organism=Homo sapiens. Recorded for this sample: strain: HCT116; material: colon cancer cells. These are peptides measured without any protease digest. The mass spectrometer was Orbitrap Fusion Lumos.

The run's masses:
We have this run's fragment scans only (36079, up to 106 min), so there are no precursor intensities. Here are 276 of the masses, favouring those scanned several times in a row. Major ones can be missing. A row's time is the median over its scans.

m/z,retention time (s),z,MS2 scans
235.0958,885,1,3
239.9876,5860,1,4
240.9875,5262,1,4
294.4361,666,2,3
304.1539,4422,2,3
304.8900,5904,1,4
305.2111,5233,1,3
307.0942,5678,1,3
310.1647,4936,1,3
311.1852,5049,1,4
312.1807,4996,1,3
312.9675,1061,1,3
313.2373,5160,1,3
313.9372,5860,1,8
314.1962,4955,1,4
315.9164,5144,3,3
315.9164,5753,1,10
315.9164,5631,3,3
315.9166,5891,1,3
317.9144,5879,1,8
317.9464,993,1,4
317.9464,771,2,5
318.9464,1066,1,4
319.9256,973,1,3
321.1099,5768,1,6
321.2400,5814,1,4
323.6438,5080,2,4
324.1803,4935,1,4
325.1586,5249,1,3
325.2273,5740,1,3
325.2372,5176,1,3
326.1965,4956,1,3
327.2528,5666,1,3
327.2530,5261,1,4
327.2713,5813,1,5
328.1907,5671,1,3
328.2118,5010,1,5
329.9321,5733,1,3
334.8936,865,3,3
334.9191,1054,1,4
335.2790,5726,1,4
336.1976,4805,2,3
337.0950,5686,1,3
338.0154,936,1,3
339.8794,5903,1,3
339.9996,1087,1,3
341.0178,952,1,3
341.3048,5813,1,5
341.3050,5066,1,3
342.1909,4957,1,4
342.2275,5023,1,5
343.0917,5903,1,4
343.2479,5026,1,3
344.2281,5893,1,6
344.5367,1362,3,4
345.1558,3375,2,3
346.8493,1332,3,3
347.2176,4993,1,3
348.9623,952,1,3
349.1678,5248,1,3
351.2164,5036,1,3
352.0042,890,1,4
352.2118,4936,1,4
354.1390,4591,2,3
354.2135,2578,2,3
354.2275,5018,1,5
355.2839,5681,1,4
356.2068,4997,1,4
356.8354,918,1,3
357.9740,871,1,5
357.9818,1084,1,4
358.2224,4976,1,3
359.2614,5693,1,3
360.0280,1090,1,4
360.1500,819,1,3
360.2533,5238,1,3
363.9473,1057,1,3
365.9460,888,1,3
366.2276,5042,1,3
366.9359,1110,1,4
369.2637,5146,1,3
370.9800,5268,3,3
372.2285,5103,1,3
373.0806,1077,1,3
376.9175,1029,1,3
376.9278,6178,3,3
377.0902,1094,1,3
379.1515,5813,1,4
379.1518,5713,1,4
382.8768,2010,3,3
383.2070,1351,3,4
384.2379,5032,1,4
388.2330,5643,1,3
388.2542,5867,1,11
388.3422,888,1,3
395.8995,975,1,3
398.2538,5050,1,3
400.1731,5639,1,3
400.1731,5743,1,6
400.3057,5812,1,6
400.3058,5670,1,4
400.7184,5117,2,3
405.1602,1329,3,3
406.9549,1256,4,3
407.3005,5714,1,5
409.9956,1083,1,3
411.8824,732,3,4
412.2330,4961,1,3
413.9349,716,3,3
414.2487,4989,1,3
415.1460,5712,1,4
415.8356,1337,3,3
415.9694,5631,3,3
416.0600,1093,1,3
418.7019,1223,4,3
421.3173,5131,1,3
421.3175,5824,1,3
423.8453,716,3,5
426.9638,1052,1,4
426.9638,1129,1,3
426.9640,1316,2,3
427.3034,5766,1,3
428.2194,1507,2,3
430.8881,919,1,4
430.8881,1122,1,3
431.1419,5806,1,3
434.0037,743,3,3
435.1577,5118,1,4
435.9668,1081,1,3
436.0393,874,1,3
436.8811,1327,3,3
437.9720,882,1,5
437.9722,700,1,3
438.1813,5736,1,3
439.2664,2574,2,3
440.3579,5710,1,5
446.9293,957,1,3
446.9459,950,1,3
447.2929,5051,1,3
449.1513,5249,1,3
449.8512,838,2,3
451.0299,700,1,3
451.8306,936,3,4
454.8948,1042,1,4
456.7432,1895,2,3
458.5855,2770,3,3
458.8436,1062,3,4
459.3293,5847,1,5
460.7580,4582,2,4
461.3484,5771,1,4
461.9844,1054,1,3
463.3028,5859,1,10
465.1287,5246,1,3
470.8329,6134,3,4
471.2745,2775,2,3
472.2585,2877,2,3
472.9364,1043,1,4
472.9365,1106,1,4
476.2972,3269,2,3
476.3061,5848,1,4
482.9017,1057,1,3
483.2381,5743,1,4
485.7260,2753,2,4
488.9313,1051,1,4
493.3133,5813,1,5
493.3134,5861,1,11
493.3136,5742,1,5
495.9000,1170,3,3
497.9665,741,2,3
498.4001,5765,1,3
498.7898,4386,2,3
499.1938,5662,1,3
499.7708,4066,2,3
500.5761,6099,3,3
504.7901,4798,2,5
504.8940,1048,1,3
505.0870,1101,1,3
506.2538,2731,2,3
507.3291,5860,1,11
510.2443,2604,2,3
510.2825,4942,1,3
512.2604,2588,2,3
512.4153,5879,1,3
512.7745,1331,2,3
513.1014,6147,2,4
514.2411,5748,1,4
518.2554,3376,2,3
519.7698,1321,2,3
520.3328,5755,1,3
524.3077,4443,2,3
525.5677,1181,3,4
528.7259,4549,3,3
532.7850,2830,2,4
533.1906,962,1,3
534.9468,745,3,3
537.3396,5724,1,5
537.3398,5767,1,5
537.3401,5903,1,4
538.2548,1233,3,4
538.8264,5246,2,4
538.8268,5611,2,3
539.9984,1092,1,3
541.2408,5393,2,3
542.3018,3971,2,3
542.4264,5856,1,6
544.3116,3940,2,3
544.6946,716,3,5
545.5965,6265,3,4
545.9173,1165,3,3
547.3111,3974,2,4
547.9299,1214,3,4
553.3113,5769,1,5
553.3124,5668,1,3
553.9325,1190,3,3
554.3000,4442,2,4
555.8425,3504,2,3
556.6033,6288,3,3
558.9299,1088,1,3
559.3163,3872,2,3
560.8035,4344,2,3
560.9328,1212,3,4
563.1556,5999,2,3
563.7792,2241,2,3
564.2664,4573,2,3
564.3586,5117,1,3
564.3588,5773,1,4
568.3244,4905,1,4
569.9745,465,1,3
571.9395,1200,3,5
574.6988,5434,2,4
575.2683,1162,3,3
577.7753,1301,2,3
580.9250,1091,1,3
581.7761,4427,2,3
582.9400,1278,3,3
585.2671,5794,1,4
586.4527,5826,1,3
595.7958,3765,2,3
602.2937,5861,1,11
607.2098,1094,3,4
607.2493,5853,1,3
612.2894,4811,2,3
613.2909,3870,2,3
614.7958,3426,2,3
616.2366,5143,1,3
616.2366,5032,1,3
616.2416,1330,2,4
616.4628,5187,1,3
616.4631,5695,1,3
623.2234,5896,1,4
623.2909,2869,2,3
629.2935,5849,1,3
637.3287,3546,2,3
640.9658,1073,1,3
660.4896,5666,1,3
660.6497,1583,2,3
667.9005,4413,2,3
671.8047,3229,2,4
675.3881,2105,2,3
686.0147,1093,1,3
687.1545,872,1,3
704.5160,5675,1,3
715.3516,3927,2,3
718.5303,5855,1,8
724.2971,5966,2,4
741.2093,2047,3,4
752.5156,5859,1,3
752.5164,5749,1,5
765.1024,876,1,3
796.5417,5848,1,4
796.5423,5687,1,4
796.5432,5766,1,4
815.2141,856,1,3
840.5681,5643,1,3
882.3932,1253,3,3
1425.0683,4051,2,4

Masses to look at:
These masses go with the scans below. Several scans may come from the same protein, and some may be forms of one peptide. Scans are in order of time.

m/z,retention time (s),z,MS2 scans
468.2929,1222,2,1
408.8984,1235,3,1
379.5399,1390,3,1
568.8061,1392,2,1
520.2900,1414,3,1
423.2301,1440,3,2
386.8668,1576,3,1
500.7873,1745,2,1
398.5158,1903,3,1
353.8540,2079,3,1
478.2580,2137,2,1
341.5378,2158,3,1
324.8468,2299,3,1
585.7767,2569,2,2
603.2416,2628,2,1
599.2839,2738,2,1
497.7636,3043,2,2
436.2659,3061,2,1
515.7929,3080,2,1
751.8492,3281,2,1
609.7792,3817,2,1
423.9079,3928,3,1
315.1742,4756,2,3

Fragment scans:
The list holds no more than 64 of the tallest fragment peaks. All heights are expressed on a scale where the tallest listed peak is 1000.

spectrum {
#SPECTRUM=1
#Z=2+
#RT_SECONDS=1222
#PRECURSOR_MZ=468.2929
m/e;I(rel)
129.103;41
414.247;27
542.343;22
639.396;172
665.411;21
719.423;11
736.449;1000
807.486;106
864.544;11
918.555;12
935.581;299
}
Fragment matches:
| m/z | ion |
|---|---|
| 414.247 | y4 |
| 542.343 | y5 |
| 639.396 | y6 |
| 736.449 | y7 |
| 807.486 | y8 |
| 719.423 | y7-NH3 |
| 935.581 | parent |
Hits:
1. KAPPKPARA: 0.99

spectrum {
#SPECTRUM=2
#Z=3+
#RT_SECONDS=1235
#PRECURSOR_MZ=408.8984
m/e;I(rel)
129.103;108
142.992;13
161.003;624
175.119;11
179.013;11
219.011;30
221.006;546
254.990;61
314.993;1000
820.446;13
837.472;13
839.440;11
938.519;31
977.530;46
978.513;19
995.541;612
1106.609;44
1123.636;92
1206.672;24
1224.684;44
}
Fragment matches:
| m/z | ion |
|---|---|
| 175.119 | y1 |
| 837.472 | y7 |
| 938.519 | y8 |
| 995.541 | y9 |
| 1123.636 | y10 |
| 820.446 | y7-NH3 |
| 977.530 | y9-H2O |
| 978.513 | y9-NH3 |
| 1106.609 | y10-NH3 |
| 1224.684 | parent |
Hits:
1. TKGTSSFGKRR: 0.99

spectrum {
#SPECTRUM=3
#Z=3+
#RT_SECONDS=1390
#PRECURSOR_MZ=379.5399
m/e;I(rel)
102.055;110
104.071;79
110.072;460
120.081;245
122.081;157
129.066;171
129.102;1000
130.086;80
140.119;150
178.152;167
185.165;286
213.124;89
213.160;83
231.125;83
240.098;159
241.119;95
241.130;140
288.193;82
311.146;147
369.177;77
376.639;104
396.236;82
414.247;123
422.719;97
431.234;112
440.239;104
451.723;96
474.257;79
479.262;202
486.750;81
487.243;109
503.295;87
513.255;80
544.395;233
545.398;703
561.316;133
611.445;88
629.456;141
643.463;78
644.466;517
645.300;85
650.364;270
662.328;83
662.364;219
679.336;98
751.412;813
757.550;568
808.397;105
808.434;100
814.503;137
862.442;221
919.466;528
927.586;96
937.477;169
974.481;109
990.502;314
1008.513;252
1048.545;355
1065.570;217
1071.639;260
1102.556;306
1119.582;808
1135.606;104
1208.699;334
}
Fragment matches:
| m/z | ion |
|---|---|
| 503.295 | y4 |
| 650.364 | y5 |
| 751.412 | y6 |
| 440.239 | y7^2+ |
| 1008.513 | y8 |
| 919.466 | b7 |
| 862.442 | y7-NH3 |
| 431.234 | y7-H2O^2+ |
| 990.502 | y8-H2O |
| 241.119 | b2-NH3 |
| 369.177 | b3-NH3 |
| 451.723 | b7-NH3^2+ |
| 396.236 | int(REK-H2O) |
| 414.247 | int(REK) |
| 561.316 | int(FREK) |
| 102.055 | imm. E |
| 120.081 | imm. F |
Hits:
1. KEQTFREKA: 0.99

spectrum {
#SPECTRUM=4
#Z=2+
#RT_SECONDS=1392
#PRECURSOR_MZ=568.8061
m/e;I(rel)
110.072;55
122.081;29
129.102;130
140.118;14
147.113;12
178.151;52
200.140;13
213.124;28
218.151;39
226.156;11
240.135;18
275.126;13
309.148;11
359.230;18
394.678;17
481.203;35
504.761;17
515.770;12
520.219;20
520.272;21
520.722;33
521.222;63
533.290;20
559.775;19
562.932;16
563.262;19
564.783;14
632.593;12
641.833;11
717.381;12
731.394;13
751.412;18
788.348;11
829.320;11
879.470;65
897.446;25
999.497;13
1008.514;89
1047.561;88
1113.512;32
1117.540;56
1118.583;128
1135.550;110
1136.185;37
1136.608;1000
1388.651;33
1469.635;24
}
Fragment matches:
| m/z | ion |
|---|---|
| 218.151 | y2 |
| 751.412 | y6 |
| 879.470 | y7 |
| 1008.514 | y8 |
| 504.761 | y8^2+ |
| 1047.561 | b8 |
| 200.140 | y2-H2O |
| 240.135 | b2-H2O |
| 309.148 | b5-NH3^2+ |
| 515.770 | b8-NH3^2+ |
| 1136.608 | parent |
Hits:
1. KEQTFREKA: 0.90

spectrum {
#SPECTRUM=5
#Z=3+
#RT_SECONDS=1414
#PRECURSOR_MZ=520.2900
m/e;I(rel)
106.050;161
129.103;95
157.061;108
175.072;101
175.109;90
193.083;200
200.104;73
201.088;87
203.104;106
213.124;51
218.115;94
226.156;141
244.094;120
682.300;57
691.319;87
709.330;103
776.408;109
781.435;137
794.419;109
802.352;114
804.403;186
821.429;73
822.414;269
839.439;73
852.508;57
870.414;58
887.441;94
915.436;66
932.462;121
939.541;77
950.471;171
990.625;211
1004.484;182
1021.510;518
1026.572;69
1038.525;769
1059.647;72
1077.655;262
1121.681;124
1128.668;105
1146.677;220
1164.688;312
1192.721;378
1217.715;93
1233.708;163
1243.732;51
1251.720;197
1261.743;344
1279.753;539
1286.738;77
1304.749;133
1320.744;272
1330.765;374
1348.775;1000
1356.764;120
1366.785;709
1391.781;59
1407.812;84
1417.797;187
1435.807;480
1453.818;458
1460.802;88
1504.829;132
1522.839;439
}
Fragment matches:
| m/z | ion |
|---|---|
| 106.050 | y1 |
| 193.083 | y2 |
| 1356.764 | y14 |
| 203.104 | b2 |
| 1121.681 | b11 |
| 1192.721 | b12 |
| 1279.753 | b13 |
| 1366.785 | b14 |
| 1453.818 | b15 |
| 175.072 | y2-H2O |
| 1261.743 | b13-H2O |
| 1348.775 | b14-H2O |
| 1435.807 | b15-H2O |
| 175.109 | a2 |
Hits:
1. TTPKPKRAAVAASSSS: 0.90

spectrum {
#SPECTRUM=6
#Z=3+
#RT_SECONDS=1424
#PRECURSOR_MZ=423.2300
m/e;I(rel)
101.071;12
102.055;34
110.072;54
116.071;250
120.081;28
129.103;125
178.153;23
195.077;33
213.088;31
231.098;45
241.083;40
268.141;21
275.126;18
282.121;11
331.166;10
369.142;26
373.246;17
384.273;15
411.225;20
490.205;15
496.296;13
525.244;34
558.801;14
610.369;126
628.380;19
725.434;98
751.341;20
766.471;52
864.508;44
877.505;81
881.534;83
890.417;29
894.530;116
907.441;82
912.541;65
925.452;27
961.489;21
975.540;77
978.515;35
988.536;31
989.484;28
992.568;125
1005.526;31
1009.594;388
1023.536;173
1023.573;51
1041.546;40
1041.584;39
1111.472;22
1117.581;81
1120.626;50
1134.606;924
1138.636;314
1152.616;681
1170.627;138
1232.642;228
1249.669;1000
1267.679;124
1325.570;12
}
Fragment matches:
| m/z | ion |
|---|---|
| 116.071 | y1 |
| 628.380 | y5 |
| 725.434 | y6 |
| 881.534 | y7 |
| 1009.594 | y8 |
| 1138.636 | y9 |
| 925.452 | b7 |
| 1152.616 | b9 |
| 610.369 | y5-H2O |
| 864.508 | y7-NH3 |
| 992.568 | y8-NH3 |
| 496.296 | y8-H2O^2+ |
| 1120.626 | y9-H2O |
| 241.083 | b2-H2O |
| 369.142 | b3-H2O |
| 525.244 | b4-H2O |
| 751.341 | b6-H2O |
| 907.441 | b7-H2O |
| 1134.606 | b9-H2O |
| 102.055 | a1 |
| 231.098 | a2 |
| 1267.679 | parent |
| 384.273 | int(RVK) |
| 101.071 | imm. Q |
Hits:
1. EEQRPERVKP: 0.99

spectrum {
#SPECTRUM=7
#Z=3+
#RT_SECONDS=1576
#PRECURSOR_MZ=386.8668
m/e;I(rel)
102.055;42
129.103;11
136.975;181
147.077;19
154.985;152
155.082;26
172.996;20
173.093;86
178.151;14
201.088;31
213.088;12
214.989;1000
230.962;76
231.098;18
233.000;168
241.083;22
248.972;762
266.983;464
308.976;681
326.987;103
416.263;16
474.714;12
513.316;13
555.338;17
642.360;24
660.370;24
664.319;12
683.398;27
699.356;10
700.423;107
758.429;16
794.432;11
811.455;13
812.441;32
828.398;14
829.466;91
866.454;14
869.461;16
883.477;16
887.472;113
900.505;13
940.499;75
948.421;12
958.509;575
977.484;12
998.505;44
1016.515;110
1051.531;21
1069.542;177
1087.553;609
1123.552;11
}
Fragment matches:
| m/z | ion |
|---|---|
| 147.077 | y2 |
| 416.263 | y4 |
| 700.423 | y6 |
| 829.466 | y7 |
| 958.509 | y8 |
| 1087.553 | y9 |
| 201.088 | b2 |
| 1069.542 | b9 |
| 555.338 | y5-NH3 |
| 683.398 | y6-NH3 |
| 811.455 | y7-H2O |
| 812.441 | y7-NH3 |
| 940.499 | y8-H2O |
| 1051.531 | b9-H2O |
| 173.093 | a2 |
| 102.055 | imm. E |
Hits:
1. AEEEQRRLGA: 0.99

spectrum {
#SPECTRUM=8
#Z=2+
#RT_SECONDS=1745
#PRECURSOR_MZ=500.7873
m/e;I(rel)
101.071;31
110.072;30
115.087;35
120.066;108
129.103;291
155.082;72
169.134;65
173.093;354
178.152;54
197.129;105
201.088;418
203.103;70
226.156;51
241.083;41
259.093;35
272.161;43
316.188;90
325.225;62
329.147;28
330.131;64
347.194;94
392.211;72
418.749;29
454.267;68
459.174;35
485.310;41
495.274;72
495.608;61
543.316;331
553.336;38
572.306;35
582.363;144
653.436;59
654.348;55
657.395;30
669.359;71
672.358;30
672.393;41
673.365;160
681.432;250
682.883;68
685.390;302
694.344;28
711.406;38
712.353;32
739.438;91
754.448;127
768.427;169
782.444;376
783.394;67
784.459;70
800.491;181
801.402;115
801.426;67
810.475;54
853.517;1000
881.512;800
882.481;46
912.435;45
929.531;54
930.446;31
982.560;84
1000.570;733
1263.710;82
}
Fragment matches:
| m/z | ion |
|---|---|
| 120.066 | y1 |
| 316.188 | y3 |
| 672.393 | y6 |
| 800.491 | y7 |
| 929.531 | y8 |
| 201.088 | b2 |
| 572.306 | b5 |
| 685.390 | b6 |
| 782.444 | b7 |
| 881.512 | b8 |
| 173.093 | a2 |
| 657.395 | a6 |
| 754.448 | a7 |
| 853.517 | a8 |
| 1000.570 | parent |
| 454.267 | int(KDLP) |
| 485.310 | int(KKDL) |
Hits:
1. AEKKDLPVT: 0.99

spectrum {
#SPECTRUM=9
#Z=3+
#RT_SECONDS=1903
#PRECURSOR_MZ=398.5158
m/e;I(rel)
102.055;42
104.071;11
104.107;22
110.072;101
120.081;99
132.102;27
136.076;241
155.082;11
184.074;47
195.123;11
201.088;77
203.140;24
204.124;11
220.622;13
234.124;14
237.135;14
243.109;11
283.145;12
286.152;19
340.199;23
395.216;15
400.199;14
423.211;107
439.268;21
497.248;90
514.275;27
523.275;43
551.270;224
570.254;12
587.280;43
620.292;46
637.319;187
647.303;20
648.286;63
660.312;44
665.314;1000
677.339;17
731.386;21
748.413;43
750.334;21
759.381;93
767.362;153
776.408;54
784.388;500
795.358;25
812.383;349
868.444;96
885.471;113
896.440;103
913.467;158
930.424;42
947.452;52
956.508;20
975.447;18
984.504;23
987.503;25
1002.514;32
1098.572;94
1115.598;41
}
Fragment matches:
| m/z | ion |
|---|---|
| 286.152 | b2 |
| 423.211 | b3 |
| 551.270 | b4 |
| 665.314 | b5 |
| 812.383 | b6 |
| 975.447 | b7 |
| 201.088 | y2-H2O |
| 647.303 | b5-H2O |
| 648.286 | b5-NH3 |
| 795.358 | b6-NH3 |
| 395.216 | a3 |
| 523.275 | a4 |
| 637.319 | a5 |
| 784.388 | a6 |
| 947.452 | a7 |
| 243.109 | int(QN) |
| 102.055 | imm. E |
| 110.072 | imm. H |
| 120.081 | imm. F |
| 136.076 | imm. Y |
Hits:
1. REHQNFYEA: 0.99

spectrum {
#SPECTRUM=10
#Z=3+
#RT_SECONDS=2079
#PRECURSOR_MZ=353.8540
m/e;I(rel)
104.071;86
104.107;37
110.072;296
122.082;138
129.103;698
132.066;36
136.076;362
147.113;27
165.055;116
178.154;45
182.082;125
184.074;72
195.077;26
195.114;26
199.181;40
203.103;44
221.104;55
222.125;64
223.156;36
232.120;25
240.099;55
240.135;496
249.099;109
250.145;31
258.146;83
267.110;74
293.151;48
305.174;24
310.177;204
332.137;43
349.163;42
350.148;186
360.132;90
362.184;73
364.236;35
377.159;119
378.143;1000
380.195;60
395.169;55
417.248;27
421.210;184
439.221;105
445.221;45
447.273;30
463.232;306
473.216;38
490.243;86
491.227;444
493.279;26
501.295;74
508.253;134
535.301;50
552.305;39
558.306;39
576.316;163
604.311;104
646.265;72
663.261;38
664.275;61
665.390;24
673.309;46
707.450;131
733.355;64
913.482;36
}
Fragment matches:
| m/z | ion |
|---|---|
| 182.082 | y1 |
| 310.177 | y2 |
| 439.221 | y3 |
| 552.305 | y4 |
| 665.390 | y5 |
| 395.169 | b3 |
| 508.253 | b4 |
| 293.151 | y2-NH3 |
| 421.210 | y3-H2O |
| 913.482 | y7-H2O |
| 240.099 | b2-H2O |
| 377.159 | b3-H2O |
| 378.143 | b3-NH3 |
| 490.243 | b4-H2O |
| 491.227 | b4-NH3 |
| 604.311 | b5-NH3 |
| 733.355 | b6-NH3 |
| 240.135 | int(EK-H2O) |
| 249.099 | int(EH-H2O) |
| 258.146 | int(EK) |
| 267.110 | int(EH) |
| 362.184 | int(EHL-H2O) |
| 364.236 | int(HLI) |
| 380.195 | int(EHL) |
| 493.279 | int(EHLI) |
| 110.072 | imm. H |
| 136.076 | imm. Y |
Hits:
1. QEHLIEKY: 0.99

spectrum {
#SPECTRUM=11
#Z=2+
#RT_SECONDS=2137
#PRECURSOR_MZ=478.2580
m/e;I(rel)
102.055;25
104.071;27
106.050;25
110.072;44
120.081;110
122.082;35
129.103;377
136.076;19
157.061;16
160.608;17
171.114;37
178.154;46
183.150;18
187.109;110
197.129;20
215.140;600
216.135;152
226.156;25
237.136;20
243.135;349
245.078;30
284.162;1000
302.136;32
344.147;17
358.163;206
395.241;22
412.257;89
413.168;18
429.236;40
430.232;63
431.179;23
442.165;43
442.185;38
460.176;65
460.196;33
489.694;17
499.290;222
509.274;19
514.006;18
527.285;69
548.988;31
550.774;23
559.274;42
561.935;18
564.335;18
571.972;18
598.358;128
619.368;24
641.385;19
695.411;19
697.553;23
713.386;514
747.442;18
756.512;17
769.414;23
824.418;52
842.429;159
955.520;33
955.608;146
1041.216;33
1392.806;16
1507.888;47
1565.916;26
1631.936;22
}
Fragment matches:
| m/z | ion |
|---|---|
| 187.109 | y2 |
| 284.162 | y3 |
| 412.257 | y4 |
| 499.290 | y5 |
| 598.358 | y6 |
| 713.386 | y7 |
| 842.429 | y8 |
| 243.135 | b2 |
| 358.163 | b3 |
| 769.414 | b7 |
| 824.418 | y8-H2O |
| 215.140 | a2 |
| 955.520 | parent |
| 216.135 | int(SK) |
| 226.156 | int(KP) |
| 245.078 | int(ED) |
| 302.136 | int(DVS) |
| 344.147 | int(EDV) |
| 430.232 | int(DVSK) |
| 431.179 | int(EDVS) |
| 102.055 | imm. E |
Hits:
1. LEDVSKPPA: 0.99

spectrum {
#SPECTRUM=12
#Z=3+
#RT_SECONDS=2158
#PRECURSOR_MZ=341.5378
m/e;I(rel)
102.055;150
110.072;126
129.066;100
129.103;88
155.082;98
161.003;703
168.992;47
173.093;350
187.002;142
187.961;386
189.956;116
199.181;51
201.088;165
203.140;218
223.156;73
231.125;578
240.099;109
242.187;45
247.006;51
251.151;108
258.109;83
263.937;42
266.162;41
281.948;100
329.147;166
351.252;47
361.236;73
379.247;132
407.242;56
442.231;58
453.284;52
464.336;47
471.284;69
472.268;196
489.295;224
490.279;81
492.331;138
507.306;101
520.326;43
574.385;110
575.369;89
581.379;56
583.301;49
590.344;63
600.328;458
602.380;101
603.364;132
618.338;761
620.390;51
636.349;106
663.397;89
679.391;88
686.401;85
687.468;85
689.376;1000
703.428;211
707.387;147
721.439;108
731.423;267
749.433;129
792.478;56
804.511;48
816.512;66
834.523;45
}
Fragment matches:
| m/z | ion |
|---|---|
| 203.140 | y2 |
| 453.284 | y4 |
| 581.379 | y5 |
| 201.088 | b2 |
| 329.147 | b3 |
| 442.231 | b4 |
| 707.387 | b6 |
| 689.376 | b6-H2O |
| 173.093 | a2 |
| 679.391 | a6 |
| 379.247 | int(IKH) |
| 492.331 | int(IKHI) |
| 507.306 | int(QIKH) |
| 102.055 | imm. E |
| 110.072 | imm. H |
Hits:
1. AEQIKHILA: 0.99

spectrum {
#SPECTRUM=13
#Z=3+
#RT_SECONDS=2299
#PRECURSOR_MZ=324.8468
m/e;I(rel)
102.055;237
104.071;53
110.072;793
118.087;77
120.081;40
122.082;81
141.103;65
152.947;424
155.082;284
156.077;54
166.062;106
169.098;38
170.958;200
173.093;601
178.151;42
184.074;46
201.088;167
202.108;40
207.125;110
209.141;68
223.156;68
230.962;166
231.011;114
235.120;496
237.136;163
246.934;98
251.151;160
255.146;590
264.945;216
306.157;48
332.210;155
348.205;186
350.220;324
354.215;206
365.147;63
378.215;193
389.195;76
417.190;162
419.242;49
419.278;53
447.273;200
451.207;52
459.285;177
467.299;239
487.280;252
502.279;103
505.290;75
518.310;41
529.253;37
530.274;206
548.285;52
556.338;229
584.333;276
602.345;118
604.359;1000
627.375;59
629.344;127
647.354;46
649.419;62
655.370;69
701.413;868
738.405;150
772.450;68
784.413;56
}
Fragment matches:
| m/z | ion |
|---|---|
| 118.087 | y1 |
| 255.146 | y2 |
| 354.215 | y3 |
| 467.299 | y4 |
| 604.359 | y5 |
| 701.413 | y6 |
| 772.450 | y7 |
| 201.088 | b2 |
| 237.136 | y2-H2O |
| 173.093 | a2 |
| 306.157 | int(APH) |
| 348.205 | int(PHL) |
| 350.220 | int(HLV) |
| 419.242 | int(APHL) |
| 447.273 | int(PHLV) |
| 487.280 | int(HLVH) |
| 584.333 | int(PHLVH) |
| 102.055 | imm. E |
| 110.072 | imm. H |
Hits:
1. AEAPHLVHV: 0.99

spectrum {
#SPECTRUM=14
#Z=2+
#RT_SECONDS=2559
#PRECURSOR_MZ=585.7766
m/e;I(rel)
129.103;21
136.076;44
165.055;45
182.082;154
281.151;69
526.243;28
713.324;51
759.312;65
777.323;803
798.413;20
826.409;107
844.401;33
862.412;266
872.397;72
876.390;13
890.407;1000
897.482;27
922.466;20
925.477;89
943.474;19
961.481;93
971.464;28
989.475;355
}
Fragment matches:
| m/z | ion |
|---|---|
| 182.082 | y1 |
| 281.151 | y2 |
| 922.466 | y7 |
| 777.323 | b6 |
| 890.407 | b7 |
| 989.475 | b8 |
| 713.324 | b6-CH4SO |
| 759.312 | b6-H2O |
| 826.409 | b7-CH4SO |
| 872.397 | b7-H2O |
| 925.477 | b8-CH4SO |
| 971.464 | b8-H2O |
| 862.412 | a7 |
| 961.481 | a8 |
| 136.076 | imm. Y |
Hits:
1. M(+15.99)TERQDLVY: 0.99

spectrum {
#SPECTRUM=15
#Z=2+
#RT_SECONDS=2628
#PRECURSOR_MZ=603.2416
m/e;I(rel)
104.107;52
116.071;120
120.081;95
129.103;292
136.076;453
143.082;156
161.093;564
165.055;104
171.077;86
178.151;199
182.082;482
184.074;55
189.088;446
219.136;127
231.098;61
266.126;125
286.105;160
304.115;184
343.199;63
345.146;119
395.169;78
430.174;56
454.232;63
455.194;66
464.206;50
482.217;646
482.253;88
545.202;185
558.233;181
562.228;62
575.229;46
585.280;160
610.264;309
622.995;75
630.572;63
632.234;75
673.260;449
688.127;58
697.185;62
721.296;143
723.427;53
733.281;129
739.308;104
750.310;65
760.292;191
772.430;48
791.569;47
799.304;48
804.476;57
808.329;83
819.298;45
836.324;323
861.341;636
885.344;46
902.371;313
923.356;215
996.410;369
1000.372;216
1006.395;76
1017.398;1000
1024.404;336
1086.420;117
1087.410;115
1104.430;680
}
Fragment matches:
| m/z | ion |
|---|---|
| 182.082 | y1 |
| 345.146 | y2 |
| 610.264 | y4 |
| 739.308 | y5 |
| 902.371 | y6 |
| 1017.398 | y7 |
| 1104.430 | y8 |
| 189.088 | b2 |
| 304.115 | b3 |
| 733.281 | b6 |
| 861.341 | b7 |
| 1024.404 | b8 |
| 455.194 | y3-H2O |
| 721.296 | y5-H2O |
| 885.344 | y6-NH3 |
| 1000.372 | y7-NH3 |
| 1086.420 | y8-H2O |
| 1087.410 | y8-NH3 |
| 171.077 | b2-H2O |
| 286.105 | b3-H2O |
| 1006.395 | b8-H2O |
| 161.093 | a2 |
| 996.410 | a8 |
| 266.126 | int(HQ) |
| 395.169 | int(EHQ) |
| 430.174 | int(YEH) |
| 545.202 | int(DYEH) |
| 558.233 | int(YEHQ) |
| 136.076 | imm. Y |
Hits:
1. TSDYEHQYY: 0.99

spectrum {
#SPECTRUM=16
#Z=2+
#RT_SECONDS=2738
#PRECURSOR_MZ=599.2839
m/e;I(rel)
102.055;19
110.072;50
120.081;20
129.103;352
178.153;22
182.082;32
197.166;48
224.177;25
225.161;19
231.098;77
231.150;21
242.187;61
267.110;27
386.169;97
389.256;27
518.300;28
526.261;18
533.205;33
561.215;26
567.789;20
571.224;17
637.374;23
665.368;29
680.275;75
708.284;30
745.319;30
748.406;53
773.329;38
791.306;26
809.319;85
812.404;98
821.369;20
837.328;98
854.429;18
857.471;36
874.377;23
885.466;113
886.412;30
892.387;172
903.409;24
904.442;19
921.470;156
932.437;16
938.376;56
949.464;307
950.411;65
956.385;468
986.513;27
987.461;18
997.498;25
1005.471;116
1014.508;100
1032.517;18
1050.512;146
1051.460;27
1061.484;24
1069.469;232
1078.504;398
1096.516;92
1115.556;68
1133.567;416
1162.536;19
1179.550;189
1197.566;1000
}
Fragment matches:
| m/z | ion |
|---|---|
| 386.169 | y3 |
| 533.205 | y4 |
| 680.275 | y5 |
| 809.319 | y6 |
| 956.385 | y7 |
| 1069.469 | y8 |
| 242.187 | b2 |
| 389.256 | b3 |
| 518.300 | b4 |
| 665.368 | b5 |
| 812.404 | b6 |
| 949.464 | b7 |
| 1078.504 | b8 |
| 102.055 | y1-H2O |
| 231.098 | y2-H2O |
| 745.319 | y6-CH4SO |
| 791.306 | y6-H2O |
| 892.387 | y7-CH4SO |
| 938.376 | y7-H2O |
| 1005.471 | y8-CH4SO |
| 1051.460 | y8-H2O |
| 224.177 | b2-H2O |
| 225.161 | b2-NH3 |
| 748.406 | b6-CH4SO |
| 885.466 | b7-CH4SO |
| 932.437 | b7-NH3 |
| 1014.508 | b8-CH4SO |
| 1061.484 | b8-NH3 |
| 637.374 | a5 |
| 921.470 | a7 |
| 1050.512 | a8 |
| 1197.566 | parent |
| 561.215 | int(EFM(+15.99)H) |
| 571.224 | int(FEFM(+15.99)) |
| 110.072 | imm. H |
| 120.081 | imm. F |
Hits:
1. KLFEFM(+15.99)HET: 0.99

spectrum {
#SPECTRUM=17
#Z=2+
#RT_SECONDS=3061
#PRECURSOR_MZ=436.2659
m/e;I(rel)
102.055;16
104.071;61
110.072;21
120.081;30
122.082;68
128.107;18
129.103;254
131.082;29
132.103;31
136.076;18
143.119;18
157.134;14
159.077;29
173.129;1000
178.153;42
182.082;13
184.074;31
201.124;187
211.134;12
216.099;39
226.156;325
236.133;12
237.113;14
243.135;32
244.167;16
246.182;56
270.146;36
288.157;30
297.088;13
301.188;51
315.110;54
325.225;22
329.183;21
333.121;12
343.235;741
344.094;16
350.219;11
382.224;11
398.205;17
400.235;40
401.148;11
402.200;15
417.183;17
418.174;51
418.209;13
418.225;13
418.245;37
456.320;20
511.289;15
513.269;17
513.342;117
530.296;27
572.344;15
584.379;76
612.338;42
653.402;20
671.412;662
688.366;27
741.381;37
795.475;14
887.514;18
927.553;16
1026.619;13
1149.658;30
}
Fragment matches:
| m/z | ion |
|---|---|
| 246.182 | y2 |
| 343.235 | y3 |
| 456.320 | y4 |
| 513.342 | y5 |
| 584.379 | y6 |
| 671.412 | y7 |
| 201.124 | b2 |
| 288.157 | b3 |
| 325.225 | y3-H2O |
| 653.402 | y7-H2O |
| 270.146 | b3-H2O |
| 398.205 | b5-H2O |
| 511.289 | b6-H2O |
| 173.129 | a2 |
| 131.082 | int(SA-CO) |
| 159.077 | int(SA) |
| 216.099 | int(SAG) |
| 226.156 | int(PK) |
| 329.183 | int(ISAG) |
Hits:
1. SISAGIPKV: 0.99

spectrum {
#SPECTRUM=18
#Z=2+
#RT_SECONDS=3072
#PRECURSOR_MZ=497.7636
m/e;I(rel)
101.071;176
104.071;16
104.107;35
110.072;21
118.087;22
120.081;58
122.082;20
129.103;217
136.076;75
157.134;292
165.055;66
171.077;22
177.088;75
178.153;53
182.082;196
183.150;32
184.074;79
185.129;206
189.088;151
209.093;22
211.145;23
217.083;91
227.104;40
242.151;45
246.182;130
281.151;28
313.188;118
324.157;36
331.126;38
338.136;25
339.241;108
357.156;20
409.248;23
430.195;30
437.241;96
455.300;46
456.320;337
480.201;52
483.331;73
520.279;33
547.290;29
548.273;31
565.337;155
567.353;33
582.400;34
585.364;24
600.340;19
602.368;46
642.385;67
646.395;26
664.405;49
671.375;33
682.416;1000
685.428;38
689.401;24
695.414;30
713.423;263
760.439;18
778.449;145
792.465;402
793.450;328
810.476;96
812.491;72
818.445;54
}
Fragment matches:
| m/z | ion |
|---|---|
| 177.088 | y2 |
| 324.157 | y3 |
| 437.241 | y4 |
| 565.337 | y5 |
| 664.405 | y6 |
| 778.449 | y7 |
| 217.083 | b2 |
| 331.126 | b3 |
| 430.195 | b4 |
| 671.375 | b6 |
| 818.445 | b7 |
| 646.395 | y6-H2O |
| 760.439 | y7-H2O |
| 189.088 | a2 |
| 120.081 | imm. F |
Hits:
1. SENVKLFSA: 0.99

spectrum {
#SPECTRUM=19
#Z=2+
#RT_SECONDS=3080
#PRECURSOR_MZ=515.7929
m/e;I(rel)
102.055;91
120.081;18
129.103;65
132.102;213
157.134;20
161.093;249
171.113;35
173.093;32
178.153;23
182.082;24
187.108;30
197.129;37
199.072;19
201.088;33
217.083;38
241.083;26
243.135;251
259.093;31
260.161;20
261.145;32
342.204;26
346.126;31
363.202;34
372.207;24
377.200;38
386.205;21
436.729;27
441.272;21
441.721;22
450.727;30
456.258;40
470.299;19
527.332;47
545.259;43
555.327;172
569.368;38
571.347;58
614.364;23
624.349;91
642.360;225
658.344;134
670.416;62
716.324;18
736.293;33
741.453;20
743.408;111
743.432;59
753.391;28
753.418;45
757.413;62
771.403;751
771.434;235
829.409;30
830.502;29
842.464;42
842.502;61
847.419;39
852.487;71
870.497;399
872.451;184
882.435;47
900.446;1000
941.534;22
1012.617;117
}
Fragment matches:
| m/z | ion |
|---|---|
| 161.093 | y2 |
| 260.161 | y3 |
| 830.502 | y8 |
| 201.088 | b2 |
| 545.259 | b5 |
| 658.344 | b6 |
| 771.434 | b7 |
| 870.497 | b8 |
| 941.534 | b9 |
| 753.418 | b7-H2O |
| 852.487 | b8-H2O |
| 173.093 | a2 |
| 743.432 | a7 |
| 842.502 | a8 |
| 342.204 | int(DLL) |
| 441.272 | int(DLLV) |
| 470.299 | int(KDLL) |
| 102.055 | imm. E |
Hits:
1. AETKDLLVAA: 0.99
Likely co-fragmented peptide: ALRDVSEEL/2 at m/z 516.27, with y1 132.102, y2 261.145, b4 456.258, b5 555.327, b6 642.360, b7 771.403, y7 847.419, b8 900.446

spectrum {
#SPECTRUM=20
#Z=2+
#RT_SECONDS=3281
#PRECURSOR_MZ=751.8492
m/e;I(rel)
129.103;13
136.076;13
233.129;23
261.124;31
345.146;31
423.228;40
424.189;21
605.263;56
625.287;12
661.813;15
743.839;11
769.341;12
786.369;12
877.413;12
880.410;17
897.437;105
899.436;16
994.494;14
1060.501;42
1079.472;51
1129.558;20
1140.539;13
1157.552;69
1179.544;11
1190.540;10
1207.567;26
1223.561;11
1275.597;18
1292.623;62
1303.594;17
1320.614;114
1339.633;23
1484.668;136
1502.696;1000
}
Fragment matches: none
Hits: unidentified

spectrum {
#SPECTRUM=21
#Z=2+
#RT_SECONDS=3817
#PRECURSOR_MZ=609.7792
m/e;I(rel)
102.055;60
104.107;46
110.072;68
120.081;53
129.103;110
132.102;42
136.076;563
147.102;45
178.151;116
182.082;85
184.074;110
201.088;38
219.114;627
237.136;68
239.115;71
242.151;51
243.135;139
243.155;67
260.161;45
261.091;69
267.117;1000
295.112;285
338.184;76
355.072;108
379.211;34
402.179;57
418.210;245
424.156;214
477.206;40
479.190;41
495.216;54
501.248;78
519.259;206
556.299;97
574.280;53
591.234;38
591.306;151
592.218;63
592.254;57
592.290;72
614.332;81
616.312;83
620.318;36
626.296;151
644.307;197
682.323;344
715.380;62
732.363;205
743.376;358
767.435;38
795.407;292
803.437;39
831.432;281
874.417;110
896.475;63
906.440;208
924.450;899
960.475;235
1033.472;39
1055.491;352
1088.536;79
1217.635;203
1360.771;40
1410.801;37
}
Fragment matches:
| m/z | ion |
|---|---|
| 182.082 | y1 |
| 418.210 | y3 |
| 519.259 | y4 |
| 682.323 | y5 |
| 795.407 | y6 |
| 924.450 | y7 |
| 1055.491 | y8 |
| 295.112 | b2 |
| 424.156 | b3 |
| 501.248 | y4-H2O |
| 906.440 | y7-H2O |
| 267.117 | a2 |
| 237.136 | int(HV) |
| 239.115 | int(TH) |
| 243.135 | int(EL) |
| 261.091 | int(ME) |
| 338.184 | int(THV) |
| 402.179 | int(YTH) |
| 102.055 | imm. E |
| 110.072 | imm. H |
| 136.076 | imm. Y |
Hits:
1. YMELYTHVY: 0.99

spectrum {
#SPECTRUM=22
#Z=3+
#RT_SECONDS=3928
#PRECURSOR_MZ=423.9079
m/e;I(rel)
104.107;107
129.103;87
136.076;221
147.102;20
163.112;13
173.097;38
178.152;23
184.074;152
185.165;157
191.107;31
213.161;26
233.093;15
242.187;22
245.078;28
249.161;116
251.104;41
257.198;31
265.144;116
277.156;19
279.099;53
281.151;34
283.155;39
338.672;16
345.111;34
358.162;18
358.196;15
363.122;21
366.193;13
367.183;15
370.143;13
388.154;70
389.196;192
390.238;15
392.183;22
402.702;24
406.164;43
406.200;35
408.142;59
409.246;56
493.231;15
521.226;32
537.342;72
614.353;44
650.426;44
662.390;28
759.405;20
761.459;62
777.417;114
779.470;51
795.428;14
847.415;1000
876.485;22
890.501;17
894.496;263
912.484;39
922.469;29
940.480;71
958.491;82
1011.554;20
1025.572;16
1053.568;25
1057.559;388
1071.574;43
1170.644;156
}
Fragment matches:
| m/z | ion |
|---|---|
| 281.151 | y2 |
| 409.246 | y3 |
| 537.342 | y4 |
| 650.426 | y5 |
| 779.470 | y6 |
| 390.238 | y6^2+ |
| 894.496 | y7 |
| 1057.559 | y8 |
| 1170.644 | y9 |
| 213.161 | b2 |
| 761.459 | y6-H2O |
| 876.485 | y7-H2O |
| 185.165 | a2 |
| 358.162 | int(DEI) |
| 392.183 | int(LYD) |
| 408.142 | int(YDE) |
| 521.226 | int(LYDE) |
| 136.076 | imm. Y |
Hits:
1. VLYDEIKKYV: 0.99

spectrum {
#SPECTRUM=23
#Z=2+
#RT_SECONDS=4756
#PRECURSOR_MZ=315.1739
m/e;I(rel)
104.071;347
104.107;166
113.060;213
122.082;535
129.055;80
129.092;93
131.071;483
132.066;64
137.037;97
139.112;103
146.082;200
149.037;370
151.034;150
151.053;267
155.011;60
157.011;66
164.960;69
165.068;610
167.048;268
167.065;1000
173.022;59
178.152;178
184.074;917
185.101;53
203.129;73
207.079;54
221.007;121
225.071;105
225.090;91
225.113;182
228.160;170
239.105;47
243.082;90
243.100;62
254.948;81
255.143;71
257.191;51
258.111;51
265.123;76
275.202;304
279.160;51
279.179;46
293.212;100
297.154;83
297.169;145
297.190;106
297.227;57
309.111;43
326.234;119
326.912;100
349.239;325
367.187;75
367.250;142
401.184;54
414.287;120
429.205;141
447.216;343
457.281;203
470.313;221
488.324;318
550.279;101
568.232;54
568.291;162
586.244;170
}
Fragment matches: none
Hits: no peptide assigned

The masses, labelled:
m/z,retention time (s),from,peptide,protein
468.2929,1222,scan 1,KAPPKPARA,NOLC1
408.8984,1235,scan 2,TKGTSSFGKRR,RPL37
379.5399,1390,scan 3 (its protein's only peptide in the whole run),KEQTFREKA,ILVBL (rests on one peptide)
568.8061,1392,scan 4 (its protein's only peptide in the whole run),KEQTFREKA,ILVBL (rests on one peptide)
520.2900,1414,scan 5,TTPKPKRAAVAASSSS,RPL37
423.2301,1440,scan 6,EEQRPERVKP,TPT1
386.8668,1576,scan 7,AEEEQRRLGA,NSF
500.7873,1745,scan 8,AEKKDLPVT,PACS2
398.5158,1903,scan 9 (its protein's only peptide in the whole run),REHQNFYEA,ARHGAP42 (rests on one peptide)
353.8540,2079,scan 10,QEHLIEKY,XPO1
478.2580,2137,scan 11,LEDVSKPPA,TNRC18
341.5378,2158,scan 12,AEQIKHILA,TPT1 (or a close relative)
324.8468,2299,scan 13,AEAPHLVHV,IDUA
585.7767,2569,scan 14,M(+15.99)TERQDLVY,UBR5
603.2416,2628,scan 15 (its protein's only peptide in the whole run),TSDYEHQYY,IL20RA (rests on one peptide)
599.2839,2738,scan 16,KLFEFM(+15.99)HET,XPO1
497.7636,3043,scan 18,SENVKLFSA,SSX2IP
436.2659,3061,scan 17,SISAGIPKV,UBR5
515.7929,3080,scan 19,AETKDLLVAA,AHCTF1
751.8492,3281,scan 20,unknown,-
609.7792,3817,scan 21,YMELYTHVY,CUL1
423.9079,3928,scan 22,VLYDEIKKYV,SLC25A4
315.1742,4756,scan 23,unknown,-

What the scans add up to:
- Scans 2 and 5: 2 peptides of Large ribosomal subunit protein eL37 (RPL37, P61927). These scans cover residues 2-12 and 82-97 of its 97 residues.
- Scans 6 and 12: 2 peptides of Translationally-controlled tumor protein (TPT1, P13693). These scans cover residues 104-113 and 119-127 of its 172 residues. 1 of the peptides could also come from a close relative.
- Scans 10 and 16: 2 peptides of Exportin-1 (XPO1, O14980). These scans cover residues 568-576 and 650-657 of its 1071 residues.
- Scans 14 and 17: 2 peptides of E3 ubiquitin-protein ligase UBR5 (UBR5, O95071). These scans cover residues 550-558 and 2723-2731 of its 2799 residues.